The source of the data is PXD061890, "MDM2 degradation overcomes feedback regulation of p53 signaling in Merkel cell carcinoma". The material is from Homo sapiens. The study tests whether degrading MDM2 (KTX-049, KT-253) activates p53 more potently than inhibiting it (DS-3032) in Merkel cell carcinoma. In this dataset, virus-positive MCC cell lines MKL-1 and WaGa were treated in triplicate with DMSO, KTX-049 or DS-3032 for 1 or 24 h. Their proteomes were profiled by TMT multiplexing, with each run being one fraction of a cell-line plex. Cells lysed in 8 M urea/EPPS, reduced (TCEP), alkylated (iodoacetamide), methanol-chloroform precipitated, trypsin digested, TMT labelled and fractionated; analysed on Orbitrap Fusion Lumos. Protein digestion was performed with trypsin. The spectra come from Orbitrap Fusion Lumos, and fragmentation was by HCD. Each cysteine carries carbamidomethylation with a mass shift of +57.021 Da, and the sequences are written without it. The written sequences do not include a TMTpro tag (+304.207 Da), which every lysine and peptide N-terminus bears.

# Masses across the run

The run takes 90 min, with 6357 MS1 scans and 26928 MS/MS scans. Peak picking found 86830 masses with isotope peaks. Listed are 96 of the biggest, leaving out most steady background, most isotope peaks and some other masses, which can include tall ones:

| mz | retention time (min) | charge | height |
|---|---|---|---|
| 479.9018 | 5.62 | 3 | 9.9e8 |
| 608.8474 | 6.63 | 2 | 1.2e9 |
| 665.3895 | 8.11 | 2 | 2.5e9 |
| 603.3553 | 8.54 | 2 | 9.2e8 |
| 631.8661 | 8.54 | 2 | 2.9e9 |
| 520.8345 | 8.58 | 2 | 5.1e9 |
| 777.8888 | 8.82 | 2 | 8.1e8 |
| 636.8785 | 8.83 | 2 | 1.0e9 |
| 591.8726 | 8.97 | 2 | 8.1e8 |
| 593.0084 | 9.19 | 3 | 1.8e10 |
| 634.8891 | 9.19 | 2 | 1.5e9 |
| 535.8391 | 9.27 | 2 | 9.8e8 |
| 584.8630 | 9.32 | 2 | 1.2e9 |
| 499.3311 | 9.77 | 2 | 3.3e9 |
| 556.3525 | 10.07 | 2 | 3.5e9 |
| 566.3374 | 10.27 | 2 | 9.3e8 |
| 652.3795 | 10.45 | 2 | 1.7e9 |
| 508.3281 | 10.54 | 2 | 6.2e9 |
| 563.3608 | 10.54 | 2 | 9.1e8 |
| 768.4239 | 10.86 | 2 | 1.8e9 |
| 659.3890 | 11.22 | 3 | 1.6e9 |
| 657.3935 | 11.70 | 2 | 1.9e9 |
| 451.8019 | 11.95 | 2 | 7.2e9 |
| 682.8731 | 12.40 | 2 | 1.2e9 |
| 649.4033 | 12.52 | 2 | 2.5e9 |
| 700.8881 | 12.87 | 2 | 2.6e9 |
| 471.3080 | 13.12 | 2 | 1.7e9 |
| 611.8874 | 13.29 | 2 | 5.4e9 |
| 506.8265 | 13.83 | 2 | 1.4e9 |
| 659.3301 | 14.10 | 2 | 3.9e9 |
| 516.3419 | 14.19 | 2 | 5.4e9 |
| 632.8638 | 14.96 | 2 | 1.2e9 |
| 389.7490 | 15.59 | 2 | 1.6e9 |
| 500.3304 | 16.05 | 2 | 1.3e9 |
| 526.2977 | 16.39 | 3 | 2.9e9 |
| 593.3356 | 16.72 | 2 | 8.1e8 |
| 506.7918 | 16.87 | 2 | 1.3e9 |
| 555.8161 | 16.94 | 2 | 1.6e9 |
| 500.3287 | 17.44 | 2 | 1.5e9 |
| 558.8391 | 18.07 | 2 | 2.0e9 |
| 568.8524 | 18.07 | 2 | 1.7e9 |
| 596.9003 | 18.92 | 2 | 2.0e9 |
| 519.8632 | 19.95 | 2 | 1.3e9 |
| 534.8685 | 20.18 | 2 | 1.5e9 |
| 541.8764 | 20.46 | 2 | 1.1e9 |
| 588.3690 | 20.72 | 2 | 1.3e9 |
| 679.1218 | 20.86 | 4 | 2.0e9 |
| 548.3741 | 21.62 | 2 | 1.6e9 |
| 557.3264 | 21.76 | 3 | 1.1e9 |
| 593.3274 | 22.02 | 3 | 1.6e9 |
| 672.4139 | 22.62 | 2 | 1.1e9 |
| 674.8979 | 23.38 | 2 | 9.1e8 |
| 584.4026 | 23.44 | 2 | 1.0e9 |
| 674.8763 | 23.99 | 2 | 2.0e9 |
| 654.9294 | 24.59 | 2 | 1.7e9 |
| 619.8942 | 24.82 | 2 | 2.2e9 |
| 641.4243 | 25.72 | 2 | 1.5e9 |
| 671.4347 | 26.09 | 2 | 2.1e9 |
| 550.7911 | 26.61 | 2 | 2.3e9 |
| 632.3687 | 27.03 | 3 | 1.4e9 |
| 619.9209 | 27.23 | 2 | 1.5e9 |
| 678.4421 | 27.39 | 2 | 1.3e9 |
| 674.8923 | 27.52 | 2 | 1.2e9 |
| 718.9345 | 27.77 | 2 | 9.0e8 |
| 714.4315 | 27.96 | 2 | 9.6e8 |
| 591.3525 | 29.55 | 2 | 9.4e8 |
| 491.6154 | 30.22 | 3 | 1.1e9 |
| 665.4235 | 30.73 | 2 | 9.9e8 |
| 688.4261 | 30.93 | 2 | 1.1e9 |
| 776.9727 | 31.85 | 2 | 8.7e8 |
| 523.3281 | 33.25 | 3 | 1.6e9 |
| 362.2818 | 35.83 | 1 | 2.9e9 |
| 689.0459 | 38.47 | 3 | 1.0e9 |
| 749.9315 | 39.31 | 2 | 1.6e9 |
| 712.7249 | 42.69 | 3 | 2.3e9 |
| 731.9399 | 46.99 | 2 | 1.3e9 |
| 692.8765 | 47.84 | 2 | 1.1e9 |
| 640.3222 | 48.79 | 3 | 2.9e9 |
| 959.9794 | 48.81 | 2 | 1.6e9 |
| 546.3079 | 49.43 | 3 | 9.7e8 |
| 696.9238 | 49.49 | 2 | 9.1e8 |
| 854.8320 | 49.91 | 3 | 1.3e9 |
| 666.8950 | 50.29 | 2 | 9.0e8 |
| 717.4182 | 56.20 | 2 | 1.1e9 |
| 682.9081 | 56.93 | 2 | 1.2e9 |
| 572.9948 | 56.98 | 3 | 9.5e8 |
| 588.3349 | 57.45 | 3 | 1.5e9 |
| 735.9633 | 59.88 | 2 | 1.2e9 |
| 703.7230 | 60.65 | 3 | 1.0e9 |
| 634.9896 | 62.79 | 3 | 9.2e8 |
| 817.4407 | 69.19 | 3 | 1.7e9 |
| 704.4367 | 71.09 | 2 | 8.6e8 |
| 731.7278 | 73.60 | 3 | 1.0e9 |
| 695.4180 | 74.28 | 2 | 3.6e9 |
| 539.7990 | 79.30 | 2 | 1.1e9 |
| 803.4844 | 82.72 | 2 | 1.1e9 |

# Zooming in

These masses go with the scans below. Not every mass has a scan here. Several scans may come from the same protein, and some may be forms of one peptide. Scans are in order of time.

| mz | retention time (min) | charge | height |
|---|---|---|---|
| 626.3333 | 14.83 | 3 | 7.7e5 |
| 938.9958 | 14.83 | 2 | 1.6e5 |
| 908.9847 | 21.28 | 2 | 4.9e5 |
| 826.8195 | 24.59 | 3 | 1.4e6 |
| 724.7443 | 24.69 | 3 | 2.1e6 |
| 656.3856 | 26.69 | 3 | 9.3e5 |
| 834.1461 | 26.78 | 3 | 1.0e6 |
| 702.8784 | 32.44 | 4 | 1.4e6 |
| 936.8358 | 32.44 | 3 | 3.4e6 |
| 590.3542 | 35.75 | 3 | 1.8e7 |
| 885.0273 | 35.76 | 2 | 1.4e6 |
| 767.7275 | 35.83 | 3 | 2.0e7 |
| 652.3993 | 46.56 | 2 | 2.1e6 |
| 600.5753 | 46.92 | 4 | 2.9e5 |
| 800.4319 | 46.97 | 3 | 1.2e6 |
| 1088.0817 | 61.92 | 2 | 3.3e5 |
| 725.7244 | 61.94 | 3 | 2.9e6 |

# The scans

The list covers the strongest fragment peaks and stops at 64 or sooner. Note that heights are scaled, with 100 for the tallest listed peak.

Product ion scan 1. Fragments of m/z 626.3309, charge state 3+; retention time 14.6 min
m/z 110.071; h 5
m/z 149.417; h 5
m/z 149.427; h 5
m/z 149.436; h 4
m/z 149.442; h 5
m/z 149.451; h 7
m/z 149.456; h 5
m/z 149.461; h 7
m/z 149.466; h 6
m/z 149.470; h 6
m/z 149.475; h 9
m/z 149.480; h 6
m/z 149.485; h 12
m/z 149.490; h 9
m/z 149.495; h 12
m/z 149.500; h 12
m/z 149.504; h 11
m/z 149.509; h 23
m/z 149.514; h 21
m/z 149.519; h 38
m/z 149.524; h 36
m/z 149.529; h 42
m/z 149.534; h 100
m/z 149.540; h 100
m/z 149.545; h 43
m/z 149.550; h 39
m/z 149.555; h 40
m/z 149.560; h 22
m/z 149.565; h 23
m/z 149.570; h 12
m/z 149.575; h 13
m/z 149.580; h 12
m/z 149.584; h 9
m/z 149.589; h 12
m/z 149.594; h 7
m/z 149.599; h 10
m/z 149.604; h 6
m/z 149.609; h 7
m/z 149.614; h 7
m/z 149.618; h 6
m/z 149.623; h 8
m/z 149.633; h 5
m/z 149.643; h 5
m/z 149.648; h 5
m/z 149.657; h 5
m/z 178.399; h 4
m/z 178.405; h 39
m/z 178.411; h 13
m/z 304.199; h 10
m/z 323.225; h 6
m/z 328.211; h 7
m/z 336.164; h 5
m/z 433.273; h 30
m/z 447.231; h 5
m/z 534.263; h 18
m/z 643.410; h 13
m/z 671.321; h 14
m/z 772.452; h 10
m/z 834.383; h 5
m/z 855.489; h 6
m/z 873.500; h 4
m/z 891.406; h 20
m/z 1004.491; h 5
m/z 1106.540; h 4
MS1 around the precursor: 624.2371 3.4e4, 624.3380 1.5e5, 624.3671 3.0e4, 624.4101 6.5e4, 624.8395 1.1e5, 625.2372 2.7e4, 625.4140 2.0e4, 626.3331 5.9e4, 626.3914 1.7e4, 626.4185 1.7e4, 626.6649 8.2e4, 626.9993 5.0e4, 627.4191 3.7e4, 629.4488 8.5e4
Fragment matches: y4 (447.231); y5 (534.263); y6 (671.321); y6²⁺ (336.164); y7 (834.383); y8 (891.406); y9 (1004.491); b2 (433.273); b4 (643.410); b5 (772.452); b6 (873.500); b6-H2O (855.489); imm. H (110.071)
Sequences that fit:
1. GAPIETLGYHSASNR: very likely
From: Regulation of nuclear pre-mRNA domain-containing protein 2 (RPRD2, Q5VT52)

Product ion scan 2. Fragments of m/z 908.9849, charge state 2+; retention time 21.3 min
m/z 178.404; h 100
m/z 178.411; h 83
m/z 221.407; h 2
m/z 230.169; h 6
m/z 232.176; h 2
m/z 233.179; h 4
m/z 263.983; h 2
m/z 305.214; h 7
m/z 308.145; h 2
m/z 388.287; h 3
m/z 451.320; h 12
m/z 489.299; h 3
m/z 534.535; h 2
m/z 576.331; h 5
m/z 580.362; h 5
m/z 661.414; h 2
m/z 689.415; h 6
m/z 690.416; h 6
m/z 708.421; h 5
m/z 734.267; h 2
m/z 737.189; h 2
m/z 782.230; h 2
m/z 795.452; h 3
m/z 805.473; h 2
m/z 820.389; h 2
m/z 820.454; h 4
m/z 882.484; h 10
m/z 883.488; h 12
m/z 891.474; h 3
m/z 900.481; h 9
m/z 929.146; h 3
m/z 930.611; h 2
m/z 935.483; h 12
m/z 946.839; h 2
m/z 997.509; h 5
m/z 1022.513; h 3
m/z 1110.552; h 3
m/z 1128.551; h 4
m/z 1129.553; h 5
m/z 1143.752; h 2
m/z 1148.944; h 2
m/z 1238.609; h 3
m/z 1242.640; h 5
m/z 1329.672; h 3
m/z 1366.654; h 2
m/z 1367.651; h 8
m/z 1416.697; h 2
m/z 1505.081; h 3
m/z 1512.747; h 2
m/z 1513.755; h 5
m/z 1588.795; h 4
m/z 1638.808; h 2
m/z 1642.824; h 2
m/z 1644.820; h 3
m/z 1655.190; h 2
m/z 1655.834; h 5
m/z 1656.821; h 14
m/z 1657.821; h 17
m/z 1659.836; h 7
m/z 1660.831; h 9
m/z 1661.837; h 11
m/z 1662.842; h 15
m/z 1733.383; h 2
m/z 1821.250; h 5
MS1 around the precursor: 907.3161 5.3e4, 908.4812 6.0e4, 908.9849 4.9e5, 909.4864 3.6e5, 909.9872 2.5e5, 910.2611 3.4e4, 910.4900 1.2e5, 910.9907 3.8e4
Fragment matches: y1 (451.320); y2 (580.362); y3 (708.421); y4 (795.452); y5 (882.484); y6 (997.509); y7 (1128.551); b2 (489.299); b3 (576.331); b4 (689.415); b5 (820.454); b6 (935.483); b7 (1022.513); b10 (1366.654); y3-H2O (690.416); cleaved tag (305.214); y7 13C (1129.553)
Sequences that fit:
1. PSSLMDSSQEK: near certain
From: Regulation of nuclear pre-mRNA domain-containing protein 2 (RPRD2, Q5VT52)

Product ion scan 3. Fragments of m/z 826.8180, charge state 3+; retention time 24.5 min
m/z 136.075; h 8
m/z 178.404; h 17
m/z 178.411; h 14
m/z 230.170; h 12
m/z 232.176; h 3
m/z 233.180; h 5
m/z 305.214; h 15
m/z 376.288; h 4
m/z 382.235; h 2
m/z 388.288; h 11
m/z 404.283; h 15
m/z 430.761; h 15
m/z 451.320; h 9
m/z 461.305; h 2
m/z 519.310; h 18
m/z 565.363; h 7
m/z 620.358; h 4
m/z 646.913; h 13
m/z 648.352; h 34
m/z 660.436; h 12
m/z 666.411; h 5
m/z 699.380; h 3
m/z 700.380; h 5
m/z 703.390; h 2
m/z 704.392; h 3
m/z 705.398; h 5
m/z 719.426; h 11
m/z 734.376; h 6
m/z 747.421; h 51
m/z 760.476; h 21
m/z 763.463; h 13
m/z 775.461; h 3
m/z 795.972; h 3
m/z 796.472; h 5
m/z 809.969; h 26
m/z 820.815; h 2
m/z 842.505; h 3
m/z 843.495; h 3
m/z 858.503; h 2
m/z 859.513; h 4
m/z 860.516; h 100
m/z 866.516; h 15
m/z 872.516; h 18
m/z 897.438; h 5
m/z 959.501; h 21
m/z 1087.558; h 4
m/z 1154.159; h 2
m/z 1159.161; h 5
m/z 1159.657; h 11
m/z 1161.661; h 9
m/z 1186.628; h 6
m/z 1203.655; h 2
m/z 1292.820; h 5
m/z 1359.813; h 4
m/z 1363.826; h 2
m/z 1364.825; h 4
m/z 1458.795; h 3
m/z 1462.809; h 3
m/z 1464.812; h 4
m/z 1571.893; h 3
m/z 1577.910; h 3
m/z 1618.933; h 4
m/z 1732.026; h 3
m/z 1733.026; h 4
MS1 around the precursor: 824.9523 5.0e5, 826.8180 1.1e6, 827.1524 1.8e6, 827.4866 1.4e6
Fragment matches: y1 (451.320); y2 (565.363); y3 (666.411); y4 (763.463); y4²⁺ (382.235); y5 (860.516); y5²⁺ (430.761); y6 (1292.820); y6²⁺ (646.913); y9²⁺ (760.476); y11 (1732.026); y11²⁺ (866.516); b1 (404.283); b2 (519.310); b3 (648.352); b4 (747.421); b6 (959.501); b8 (1087.558); b9 (1186.628); b10 (1618.933); b10²⁺ (809.969); b11²⁺ (858.503); y5-H2O (842.505); y5-NH3 (843.495); a1 (376.288); a3 (620.358); a4 (719.426); precursor-H2O³⁺ (820.815); int(GAVK) (660.436); int(PDGAVK) (872.516); cleaved tag (305.214); y11 13C (1733.026)
Sequences that fit:
1. VDEVPDGAVKPPTNK: near certain
From: PC4 and SFRS1-interacting protein (PSIP1, O75475)

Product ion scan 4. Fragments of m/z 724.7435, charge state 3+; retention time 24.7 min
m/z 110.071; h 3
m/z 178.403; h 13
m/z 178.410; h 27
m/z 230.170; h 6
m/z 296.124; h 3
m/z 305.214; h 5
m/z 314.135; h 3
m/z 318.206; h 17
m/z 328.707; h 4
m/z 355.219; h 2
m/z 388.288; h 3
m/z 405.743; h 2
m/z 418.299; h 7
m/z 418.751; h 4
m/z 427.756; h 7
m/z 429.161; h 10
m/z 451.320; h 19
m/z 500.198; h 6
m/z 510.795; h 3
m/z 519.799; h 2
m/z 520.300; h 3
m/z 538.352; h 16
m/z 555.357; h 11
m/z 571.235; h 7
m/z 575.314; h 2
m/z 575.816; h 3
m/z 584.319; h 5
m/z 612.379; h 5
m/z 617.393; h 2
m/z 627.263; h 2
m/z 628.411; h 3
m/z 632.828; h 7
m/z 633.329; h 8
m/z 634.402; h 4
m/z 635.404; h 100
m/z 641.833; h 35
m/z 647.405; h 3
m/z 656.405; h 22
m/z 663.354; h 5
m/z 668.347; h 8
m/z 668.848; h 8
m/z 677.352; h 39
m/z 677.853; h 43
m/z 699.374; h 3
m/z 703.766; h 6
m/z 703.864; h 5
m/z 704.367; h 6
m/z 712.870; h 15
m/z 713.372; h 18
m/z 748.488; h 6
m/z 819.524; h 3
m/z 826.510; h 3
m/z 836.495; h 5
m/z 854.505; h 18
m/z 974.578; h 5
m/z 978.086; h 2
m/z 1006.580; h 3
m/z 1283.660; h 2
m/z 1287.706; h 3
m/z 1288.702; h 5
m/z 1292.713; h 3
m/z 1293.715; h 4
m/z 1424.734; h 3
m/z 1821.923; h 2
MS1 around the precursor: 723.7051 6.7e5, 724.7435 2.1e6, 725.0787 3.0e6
Fragment matches: y1 (451.320); y2 (538.352); y3 (635.404); y3²⁺ (318.206); y4 (748.488); y5 (819.524); b1 (418.299); b2 (555.357); b3 (656.405); b3²⁺ (328.707); b5 (854.505); b5²⁺ (427.756); b7²⁺ (519.799); b8²⁺ (584.319); b9²⁺ (641.833); b10²⁺ (677.352); b11 (1424.734); b11²⁺ (712.870); y3-H2O (617.393); b5-H2O (836.495); b5-H2O²⁺ (418.751); b7-H2O²⁺ (510.795); b8-H2O²⁺ (575.314); b9-H2O²⁺ (632.828); b10-H2O²⁺ (668.347); b11-H2O²⁺ (703.864); a3 (628.411); a5 (826.510); int(PSE-H2O) (296.124); int(PSE) (314.135); int(PSED) (429.161); int(PSEDA) (500.198); int(PSEDAA) (571.235); int(PTPSED) (627.263); imm. H (110.071); cleaved tag (305.214); b7²⁺ 13C (520.300); b8-H2O²⁺ 13C (575.816); b9-H2O²⁺ 13C (633.329); b10-H2O²⁺ 13C (668.848); b10²⁺ 13C (677.853); b11-H2O²⁺ 13C (704.367); b11²⁺ 13C (713.372)
Sequences that fit:
1. LHTPTPSEDAAIPSK: near certain
From: Chromatin assembly factor 1 subunit A (CHAF1A, Q13111)

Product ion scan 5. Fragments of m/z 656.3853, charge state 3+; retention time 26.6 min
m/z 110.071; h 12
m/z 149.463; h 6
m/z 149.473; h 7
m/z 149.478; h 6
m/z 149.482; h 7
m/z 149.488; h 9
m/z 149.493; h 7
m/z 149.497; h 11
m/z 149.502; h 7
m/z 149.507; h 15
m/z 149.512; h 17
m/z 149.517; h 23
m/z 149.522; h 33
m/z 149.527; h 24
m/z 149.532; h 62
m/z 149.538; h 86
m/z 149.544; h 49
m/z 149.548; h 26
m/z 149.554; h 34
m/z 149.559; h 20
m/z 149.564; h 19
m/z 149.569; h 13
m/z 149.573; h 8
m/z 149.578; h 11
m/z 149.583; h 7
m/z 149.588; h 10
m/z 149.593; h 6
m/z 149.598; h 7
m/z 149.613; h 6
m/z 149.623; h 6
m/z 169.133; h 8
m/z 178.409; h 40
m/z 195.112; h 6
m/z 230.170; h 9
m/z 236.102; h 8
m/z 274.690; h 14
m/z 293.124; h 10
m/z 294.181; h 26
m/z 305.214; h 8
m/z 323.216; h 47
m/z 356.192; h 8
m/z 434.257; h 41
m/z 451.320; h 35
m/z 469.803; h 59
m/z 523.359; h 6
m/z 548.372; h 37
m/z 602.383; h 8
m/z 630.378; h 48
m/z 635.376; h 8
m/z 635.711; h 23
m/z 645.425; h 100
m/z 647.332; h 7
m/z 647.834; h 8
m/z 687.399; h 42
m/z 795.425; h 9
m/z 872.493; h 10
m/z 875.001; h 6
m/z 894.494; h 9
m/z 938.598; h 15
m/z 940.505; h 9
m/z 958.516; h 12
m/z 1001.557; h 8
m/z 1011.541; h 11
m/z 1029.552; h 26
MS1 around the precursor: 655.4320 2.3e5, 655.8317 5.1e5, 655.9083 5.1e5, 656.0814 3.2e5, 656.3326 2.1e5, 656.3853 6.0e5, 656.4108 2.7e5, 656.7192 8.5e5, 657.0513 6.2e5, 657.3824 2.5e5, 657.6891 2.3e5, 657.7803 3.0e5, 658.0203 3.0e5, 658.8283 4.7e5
Fragment matches: y1 (451.320); y2 (548.372); y2²⁺ (274.690); y3 (645.425); y3²⁺ (323.216); y6 (938.598); y6²⁺ (469.803); b1 (434.257); b3 (630.378); b4 (687.399); b7 (958.516); b8 (1029.552); b7-H2O (940.505); b8-H2O (1011.541); a3 (602.383); a8 (1001.557); int(PPV) (294.181); cleaved tag (305.214)
Sequences that fit:
1. EPVGPSSAPPVPPK: near certain
From: Regulation of nuclear pre-mRNA domain-containing protein 2 (RPRD2, Q5VT52)

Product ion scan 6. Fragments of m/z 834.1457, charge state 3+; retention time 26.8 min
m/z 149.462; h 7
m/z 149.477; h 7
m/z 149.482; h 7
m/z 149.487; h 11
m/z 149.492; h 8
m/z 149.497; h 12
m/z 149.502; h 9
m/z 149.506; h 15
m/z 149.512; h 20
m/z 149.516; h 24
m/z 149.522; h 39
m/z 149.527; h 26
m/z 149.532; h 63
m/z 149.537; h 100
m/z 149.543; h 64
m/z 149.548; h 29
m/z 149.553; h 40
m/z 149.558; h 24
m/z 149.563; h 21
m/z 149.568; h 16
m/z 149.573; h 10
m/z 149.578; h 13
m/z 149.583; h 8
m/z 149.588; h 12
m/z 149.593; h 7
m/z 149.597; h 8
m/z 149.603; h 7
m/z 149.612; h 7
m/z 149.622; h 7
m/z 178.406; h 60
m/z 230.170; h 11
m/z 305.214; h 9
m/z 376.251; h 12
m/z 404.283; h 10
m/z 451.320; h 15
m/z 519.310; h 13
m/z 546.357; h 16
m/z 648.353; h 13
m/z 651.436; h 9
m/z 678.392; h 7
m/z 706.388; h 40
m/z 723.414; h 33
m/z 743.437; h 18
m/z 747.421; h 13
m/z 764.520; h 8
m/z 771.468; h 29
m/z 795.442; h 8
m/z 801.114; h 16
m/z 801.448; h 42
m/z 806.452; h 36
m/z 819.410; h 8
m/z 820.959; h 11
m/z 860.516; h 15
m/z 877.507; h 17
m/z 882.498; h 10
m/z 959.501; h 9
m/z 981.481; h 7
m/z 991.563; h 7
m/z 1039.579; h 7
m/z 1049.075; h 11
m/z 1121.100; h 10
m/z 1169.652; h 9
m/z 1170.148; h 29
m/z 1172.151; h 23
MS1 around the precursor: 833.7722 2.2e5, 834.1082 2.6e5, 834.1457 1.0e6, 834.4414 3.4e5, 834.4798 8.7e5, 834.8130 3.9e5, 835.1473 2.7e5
Fragment matches: y1 (451.320); y5 (860.516); y11²⁺ (877.507); y13²⁺ (991.563); y14²⁺ (1049.075); b1 (404.283); b2 (519.310); b3 (648.353); b4 (747.421); b6 (981.481); b10²⁺ (820.959); cleaved tag (305.214)
Sequences that fit:
1. VDEVPDGAVKPPTNK, carrying a sodium ion in place of a proton (+21.982 Da) at an undetermined site: toss-up
From: PC4 and SFRS1-interacting protein (PSIP1, O75475), if the peptide is right

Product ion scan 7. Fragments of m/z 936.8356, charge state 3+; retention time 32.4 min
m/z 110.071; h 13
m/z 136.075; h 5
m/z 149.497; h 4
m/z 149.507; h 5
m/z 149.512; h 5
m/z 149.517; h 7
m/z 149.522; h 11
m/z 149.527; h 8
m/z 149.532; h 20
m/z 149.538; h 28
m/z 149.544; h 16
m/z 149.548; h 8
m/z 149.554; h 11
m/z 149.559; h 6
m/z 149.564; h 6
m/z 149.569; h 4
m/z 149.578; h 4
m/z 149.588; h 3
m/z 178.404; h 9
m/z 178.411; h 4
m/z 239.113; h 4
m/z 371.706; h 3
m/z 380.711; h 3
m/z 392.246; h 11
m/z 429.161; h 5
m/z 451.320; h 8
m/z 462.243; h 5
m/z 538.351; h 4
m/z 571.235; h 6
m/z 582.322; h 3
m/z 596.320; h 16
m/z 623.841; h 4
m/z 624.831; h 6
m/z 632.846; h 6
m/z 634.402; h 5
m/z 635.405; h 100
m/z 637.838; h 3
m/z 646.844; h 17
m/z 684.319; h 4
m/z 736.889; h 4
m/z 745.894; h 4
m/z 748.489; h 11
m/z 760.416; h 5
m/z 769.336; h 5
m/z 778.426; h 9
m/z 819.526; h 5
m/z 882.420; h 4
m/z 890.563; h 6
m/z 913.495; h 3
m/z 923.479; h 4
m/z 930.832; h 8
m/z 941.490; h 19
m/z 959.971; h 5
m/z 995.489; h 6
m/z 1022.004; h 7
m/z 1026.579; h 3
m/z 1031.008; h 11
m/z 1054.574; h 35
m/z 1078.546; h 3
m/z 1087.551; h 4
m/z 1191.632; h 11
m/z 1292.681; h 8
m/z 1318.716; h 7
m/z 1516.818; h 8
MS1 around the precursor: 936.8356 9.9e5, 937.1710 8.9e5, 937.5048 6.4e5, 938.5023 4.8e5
Relative to scan 4, this peptide measures about 636.28 Da heavier. The peaks in common include scan 4's y1, y2, y3, y4 and y5. Moved by the same mass, divided by the ion's charge: that scan's b1 to 1054.574 (b7 here), b2 to 1191.632 (b8 here), b3 to 1292.681 (b9 here), b3²⁺ to 646.844 (b9²⁺ here), b5²⁺ to 745.894 (b11²⁺ here).
Fragment matches: y1 (451.320); y2 (538.351); y3 (635.405); y4 (748.489); y5 (819.526); y6 (890.563); y10 (1318.716); y12 (1516.818); b1 (392.246); b5 (778.426); b6 (941.490); b7 (1054.574); b8 (1191.632); b8²⁺ (596.320); b9 (1292.681); b9²⁺ (646.844); b11²⁺ (745.894); b15²⁺ (959.971); b16²⁺ (995.489); b17²⁺ (1031.008); b18²⁺ (1087.551); b5-H2O (760.416); b6-H2O (923.479); b9-H2O²⁺ (637.838); b11-H2O²⁺ (736.889); b17-H2O²⁺ (1022.004); b18-H2O²⁺ (1078.546); a6 (913.495); a7 (1026.579); precursor-H2O³⁺ (930.832); int(HT) (239.113); int(PSED) (429.161); int(PSEDAA) (571.235); imm. H (110.071); imm. Y (136.075)
Sequences that fit:
1. SPSTTYLHTPTPSEDAAIPSK: near certain
From: Chromatin assembly factor 1 subunit A (CHAF1A, Q13111)

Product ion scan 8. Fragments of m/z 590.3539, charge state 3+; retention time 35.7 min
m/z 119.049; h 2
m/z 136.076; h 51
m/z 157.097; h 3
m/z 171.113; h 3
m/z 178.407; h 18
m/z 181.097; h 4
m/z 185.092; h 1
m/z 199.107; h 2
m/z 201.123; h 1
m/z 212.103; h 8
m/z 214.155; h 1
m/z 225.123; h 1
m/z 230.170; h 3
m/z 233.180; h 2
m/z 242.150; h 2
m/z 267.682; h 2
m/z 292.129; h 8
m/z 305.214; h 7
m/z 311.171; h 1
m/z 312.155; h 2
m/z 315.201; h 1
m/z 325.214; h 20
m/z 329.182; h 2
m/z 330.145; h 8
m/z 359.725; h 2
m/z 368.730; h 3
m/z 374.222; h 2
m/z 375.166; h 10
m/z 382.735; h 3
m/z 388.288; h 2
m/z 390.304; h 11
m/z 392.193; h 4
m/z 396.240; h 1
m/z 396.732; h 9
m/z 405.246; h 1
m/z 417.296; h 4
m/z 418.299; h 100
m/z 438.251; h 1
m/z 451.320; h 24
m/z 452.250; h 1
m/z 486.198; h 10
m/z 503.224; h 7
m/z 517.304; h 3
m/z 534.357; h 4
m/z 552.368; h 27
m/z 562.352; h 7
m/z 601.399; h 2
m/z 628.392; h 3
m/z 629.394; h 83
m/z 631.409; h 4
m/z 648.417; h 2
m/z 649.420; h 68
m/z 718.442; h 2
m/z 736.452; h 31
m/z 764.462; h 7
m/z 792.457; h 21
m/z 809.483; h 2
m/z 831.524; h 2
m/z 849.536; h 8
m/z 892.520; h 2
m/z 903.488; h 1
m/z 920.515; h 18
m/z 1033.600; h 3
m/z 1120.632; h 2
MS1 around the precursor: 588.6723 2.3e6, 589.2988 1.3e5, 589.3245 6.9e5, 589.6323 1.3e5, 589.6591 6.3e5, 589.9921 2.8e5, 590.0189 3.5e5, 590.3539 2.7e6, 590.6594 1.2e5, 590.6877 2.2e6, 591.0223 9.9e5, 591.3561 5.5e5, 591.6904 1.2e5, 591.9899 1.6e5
Fragment matches: y1 (451.320); y2 (552.368); y3 (649.420); y3²⁺ (325.214); y4 (736.452); y4²⁺ (368.730); y5 (849.536); b1 (418.299); b3 (629.394); b4 (792.457); b5 (920.515); b6 (1033.600); b7 (1120.632); y2-H2O (534.357); y2-H2O²⁺ (267.682); y3-H2O (631.409); y4-H2O (718.442); y4-H2O²⁺ (359.725); y5-H2O (831.524); b5-NH3 (903.488); a1 (390.304); a3 (601.399); a4 (764.462); a5 (892.520); int(SP-CO) (157.097); int(PT-CO) (171.113); int(PT-H2O) (181.097); int(SP) (185.092); int(PT) (199.107); int(LS) (201.123); int(PN) (212.103); int(QL-CO) (214.155); int(QL) (242.150); int(YQ) (292.129); int(QLS-H2O) (311.171); int(QLS) (329.182); int(PNY) (375.166); int(PNYQ) (503.224); imm. Y (136.076); cleaved tag (305.214)
Sequences that fit:
1. IPNYQLSPTK: near certain
From: Nibrin (NBN, O60934)

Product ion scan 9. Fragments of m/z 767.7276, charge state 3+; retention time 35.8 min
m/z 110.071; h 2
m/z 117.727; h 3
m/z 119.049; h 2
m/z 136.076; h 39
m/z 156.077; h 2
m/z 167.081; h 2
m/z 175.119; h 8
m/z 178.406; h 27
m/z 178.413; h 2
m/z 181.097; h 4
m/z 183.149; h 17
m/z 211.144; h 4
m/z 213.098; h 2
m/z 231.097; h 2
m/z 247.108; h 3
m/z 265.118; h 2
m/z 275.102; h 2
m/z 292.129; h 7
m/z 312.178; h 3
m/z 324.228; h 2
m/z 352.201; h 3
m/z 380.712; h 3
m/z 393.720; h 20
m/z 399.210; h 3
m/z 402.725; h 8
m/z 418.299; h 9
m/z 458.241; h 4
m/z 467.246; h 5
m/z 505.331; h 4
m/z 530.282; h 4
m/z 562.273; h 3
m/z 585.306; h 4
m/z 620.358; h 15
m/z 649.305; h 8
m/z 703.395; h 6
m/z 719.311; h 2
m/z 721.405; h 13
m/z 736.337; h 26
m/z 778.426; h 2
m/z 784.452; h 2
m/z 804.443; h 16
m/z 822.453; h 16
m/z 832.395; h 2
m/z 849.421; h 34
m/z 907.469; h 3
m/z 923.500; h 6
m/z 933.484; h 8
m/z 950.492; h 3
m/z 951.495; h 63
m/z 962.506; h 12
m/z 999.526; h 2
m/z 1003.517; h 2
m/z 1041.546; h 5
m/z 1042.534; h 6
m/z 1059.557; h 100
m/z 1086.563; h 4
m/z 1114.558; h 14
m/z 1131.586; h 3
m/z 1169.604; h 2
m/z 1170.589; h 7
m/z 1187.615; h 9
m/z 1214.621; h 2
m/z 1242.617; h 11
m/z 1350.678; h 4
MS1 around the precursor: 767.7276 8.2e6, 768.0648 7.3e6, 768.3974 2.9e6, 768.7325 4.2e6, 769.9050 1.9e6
Fragment matches: y1 (175.119); y2 (312.178); y3 (399.210); y4 (562.273); y5 (649.305); y6 (736.337); y7 (849.421); y8 (962.506); y9 (1059.557); y9²⁺ (530.282); y10 (1187.615); y11 (1350.678); b1 (418.299); b2 (505.331); b3 (620.358); b4 (721.405); b5 (822.453); b6 (951.495); b7 (1114.558); b8 (1242.617); y6-NH3 (719.311); y7-NH3 (832.395); y9-H2O (1041.546); y9-NH3 (1042.534); y10-H2O (1169.604); y10-NH3 (1170.589); y10-H2O²⁺ (585.306); b4-H2O (703.395); b5-H2O (804.443); b6-H2O (933.484); a6 (923.500); a7 (1086.563); a8 (1214.621); int(PI-CO) (183.149); int(PI) (211.144); int(TE) (231.097); int(YQ) (292.129); int(PIL) (324.228); imm. H (110.071); imm. Y (136.076)
Sequences that fit:
1. LSDTTEYQPILSSYSHR: near certain
From: Regulation of nuclear pre-mRNA domain-containing protein 2 (RPRD2, Q5VT52)

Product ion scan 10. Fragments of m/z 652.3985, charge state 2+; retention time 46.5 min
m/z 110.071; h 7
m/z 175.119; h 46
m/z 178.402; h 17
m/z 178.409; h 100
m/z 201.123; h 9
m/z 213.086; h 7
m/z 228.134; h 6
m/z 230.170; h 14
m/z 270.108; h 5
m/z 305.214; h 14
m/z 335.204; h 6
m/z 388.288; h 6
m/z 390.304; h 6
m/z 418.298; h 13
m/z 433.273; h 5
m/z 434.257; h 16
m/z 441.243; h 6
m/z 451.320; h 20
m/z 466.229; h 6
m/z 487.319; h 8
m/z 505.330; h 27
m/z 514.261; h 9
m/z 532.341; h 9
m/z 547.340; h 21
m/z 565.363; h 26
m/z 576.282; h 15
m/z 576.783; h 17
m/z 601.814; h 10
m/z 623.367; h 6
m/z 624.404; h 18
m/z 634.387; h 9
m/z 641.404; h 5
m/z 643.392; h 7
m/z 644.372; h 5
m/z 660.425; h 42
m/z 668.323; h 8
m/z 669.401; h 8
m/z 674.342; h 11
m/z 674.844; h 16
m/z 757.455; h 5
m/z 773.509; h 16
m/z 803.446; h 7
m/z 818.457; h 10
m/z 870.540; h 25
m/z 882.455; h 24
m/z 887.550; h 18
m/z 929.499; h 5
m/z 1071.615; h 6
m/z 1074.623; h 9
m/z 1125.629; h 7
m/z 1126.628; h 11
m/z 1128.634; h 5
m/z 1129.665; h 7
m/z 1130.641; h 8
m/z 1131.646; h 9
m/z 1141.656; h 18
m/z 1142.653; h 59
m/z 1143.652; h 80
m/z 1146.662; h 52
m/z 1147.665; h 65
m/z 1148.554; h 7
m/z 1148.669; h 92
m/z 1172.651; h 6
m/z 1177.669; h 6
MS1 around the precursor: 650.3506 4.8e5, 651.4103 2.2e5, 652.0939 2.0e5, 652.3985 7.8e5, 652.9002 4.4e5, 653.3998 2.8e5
Fragment matches: y1 (175.119); y5 (644.372); y6 (757.455); y7 (870.540); b1 (434.257); b2 (547.340); b3 (660.425); b4 (773.509); b5 (887.550); y4-NH3 (514.261); precursor-H2O²⁺ (643.392); cleaved tag (305.214)
Sequences that fit:
1. ELIINLER: near certain
From: Disintegrin and metalloproteinase domain-containing protein 12 (ADAM12, O43184)

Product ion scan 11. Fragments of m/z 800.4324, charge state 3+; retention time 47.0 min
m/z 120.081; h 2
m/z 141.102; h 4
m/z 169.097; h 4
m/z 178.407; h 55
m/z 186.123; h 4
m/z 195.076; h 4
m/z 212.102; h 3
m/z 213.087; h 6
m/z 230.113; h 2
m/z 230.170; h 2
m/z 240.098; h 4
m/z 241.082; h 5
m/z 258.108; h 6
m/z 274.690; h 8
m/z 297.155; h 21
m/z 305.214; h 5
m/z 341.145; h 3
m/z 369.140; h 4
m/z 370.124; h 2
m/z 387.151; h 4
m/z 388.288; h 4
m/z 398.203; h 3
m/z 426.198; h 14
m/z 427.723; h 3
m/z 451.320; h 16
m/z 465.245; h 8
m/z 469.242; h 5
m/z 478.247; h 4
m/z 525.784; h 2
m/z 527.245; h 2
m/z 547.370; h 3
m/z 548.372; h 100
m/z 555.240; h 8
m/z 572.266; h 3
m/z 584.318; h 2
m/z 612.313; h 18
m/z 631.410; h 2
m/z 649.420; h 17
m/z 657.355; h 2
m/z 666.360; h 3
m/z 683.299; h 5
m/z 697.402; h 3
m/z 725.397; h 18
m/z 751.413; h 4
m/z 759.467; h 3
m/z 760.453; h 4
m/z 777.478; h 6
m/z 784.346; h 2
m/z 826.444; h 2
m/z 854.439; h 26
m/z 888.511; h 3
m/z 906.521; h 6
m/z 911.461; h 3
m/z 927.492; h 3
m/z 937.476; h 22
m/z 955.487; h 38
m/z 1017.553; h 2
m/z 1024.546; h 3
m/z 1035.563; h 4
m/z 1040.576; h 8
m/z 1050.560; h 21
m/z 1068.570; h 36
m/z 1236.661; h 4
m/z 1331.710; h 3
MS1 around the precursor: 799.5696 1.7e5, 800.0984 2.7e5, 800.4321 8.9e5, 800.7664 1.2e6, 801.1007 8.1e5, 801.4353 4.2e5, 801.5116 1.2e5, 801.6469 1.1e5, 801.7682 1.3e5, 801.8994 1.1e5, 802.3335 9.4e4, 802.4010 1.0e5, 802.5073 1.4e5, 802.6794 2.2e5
Fragment matches: y1 (451.320); y2 (548.372); y2²⁺ (274.690); y3 (649.420); y4 (777.478); y5 (906.521); y6 (1035.563); y9 (1331.710); y9²⁺ (666.360); b1 (465.245); b2 (612.313); b3 (725.397); b4 (854.439); b5 (955.487); b6 (1068.570); b8 (1236.661); y3-H2O (631.410); y4-H2O (759.467); y4-NH3 (760.453); y5-H2O (888.511); y6-H2O (1017.553); y9-H2O²⁺ (657.355); b5-H2O (937.476); b6-H2O (1050.560); a2 (584.318); a3 (697.402); a4 (826.444); a5 (927.492); a6 (1040.576); int(PA-CO) (141.102); int(PA) (169.097); int(QT-H2O) (212.102); int(QT) (230.113); int(QE-H2O) (240.098); int(QE) (258.108); int(PAQ) (297.155); int(QEE-H2O) (369.140); int(QEE) (387.151); int(PAQE) (426.198); int(PAQEE) (555.240); int(PAQEEQ) (683.299); imm. F (120.081); cleaved tag (305.214)
Sequences that fit:
1. CFLETLPAQEEQTPK: near certain
From: Chromatin assembly factor 1 subunit A (CHAF1A, Q13111)

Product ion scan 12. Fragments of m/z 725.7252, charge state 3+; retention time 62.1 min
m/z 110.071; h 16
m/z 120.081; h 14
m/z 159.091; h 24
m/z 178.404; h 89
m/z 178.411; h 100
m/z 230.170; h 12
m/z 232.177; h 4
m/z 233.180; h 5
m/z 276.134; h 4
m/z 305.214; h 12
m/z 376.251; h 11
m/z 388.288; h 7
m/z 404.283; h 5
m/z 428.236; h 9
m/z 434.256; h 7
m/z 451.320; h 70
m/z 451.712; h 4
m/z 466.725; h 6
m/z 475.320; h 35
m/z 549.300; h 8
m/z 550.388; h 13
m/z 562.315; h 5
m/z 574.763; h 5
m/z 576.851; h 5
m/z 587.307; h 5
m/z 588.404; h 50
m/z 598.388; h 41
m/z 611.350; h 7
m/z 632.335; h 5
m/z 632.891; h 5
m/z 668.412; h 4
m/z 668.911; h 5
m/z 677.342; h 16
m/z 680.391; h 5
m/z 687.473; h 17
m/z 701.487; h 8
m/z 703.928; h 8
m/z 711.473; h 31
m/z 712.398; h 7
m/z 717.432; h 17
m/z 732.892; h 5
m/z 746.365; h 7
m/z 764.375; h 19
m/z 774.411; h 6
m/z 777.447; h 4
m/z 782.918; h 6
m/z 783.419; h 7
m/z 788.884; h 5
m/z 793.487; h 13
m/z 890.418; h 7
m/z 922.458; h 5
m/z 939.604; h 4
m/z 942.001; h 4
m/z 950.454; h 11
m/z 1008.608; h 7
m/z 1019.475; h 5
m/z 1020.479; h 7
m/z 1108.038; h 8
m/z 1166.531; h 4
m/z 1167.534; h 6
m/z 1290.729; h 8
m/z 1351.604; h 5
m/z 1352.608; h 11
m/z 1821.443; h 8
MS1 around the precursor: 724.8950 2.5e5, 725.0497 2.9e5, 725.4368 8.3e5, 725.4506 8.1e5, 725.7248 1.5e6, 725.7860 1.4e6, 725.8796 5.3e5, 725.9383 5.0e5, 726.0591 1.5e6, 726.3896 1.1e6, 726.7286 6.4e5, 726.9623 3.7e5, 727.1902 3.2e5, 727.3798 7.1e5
Fragment matches: y1 (451.320); y2 (598.388); y3 (711.473); b1 (434.256); b2 (562.315); b3 (677.342); b4 (764.375); b5 (950.454); b7 (1166.531); b10 (1351.604); b4-H2O (746.365); b6-H2O (1019.475); a5 (922.458); imm. F (120.081); imm. W (159.091); cleaved tag (305.214); b7 13C (1167.534)
Sequences that fit:
1. EQDSWSEAGGILFK: near certain
From: Chromatin assembly factor 1 subunit A (CHAF1A, Q13111)

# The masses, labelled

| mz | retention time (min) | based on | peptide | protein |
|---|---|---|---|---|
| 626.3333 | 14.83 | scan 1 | GAPIETLGYHSASNR | RPRD2 |
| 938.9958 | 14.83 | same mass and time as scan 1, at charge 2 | GAPIETLGYHSASNR | RPRD2 |
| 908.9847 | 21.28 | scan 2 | PSSLMDSSQEK | RPRD2 |
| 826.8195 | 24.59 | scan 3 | VDEVPDGAVKPPTNK | PSIP1 |
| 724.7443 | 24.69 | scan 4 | LHTPTPSEDAAIPSK | CHAF1A |
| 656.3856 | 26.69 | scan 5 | EPVGPSSAPPVPPK | RPRD2 |
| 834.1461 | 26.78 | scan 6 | VDEVPDGAVKPPTNK plus a sodium ion in place of a proton (+21.982 Da), site not determined (only a guess) | PSIP1, if the peptide is right |
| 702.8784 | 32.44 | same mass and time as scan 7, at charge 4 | SPSTTYLHTPTPSEDAAIPSK | CHAF1A |
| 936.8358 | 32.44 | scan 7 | SPSTTYLHTPTPSEDAAIPSK | CHAF1A |
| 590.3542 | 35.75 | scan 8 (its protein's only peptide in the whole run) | IPNYQLSPTK | NBN (rests on one peptide) |
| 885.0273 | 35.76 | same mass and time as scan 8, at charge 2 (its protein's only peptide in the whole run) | IPNYQLSPTK | NBN (rests on one peptide) |
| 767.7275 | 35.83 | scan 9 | LSDTTEYQPILSSYSHR | RPRD2 |
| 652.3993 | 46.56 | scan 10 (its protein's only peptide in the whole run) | ELIINLER | ADAM12 (rests on one peptide) |
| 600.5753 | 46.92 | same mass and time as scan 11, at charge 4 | CFLETLPAQEEQTPK | CHAF1A |
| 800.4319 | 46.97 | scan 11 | CFLETLPAQEEQTPK | CHAF1A |
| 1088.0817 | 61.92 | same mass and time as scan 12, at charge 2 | EQDSWSEAGGILFK | CHAF1A |
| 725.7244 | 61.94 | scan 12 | EQDSWSEAGGILFK | CHAF1A |

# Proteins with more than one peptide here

- Scans 1, 2, 5 and 9: 4 peptides of Regulation of nuclear pre-mRNA domain-containing protein 2 (RPRD2, Q5VT52). These scans cover residues 810-820, 863-879, 1082-1096 and 1208-1221 of its 1461 residues.
- Scans 4, 7, 11 and 12: 4 peptides of Chromatin assembly factor 1 subunit A (CHAF1A, Q13111). These scans cover residues 221-234, 710-724 and 775-795 of its 956 residues.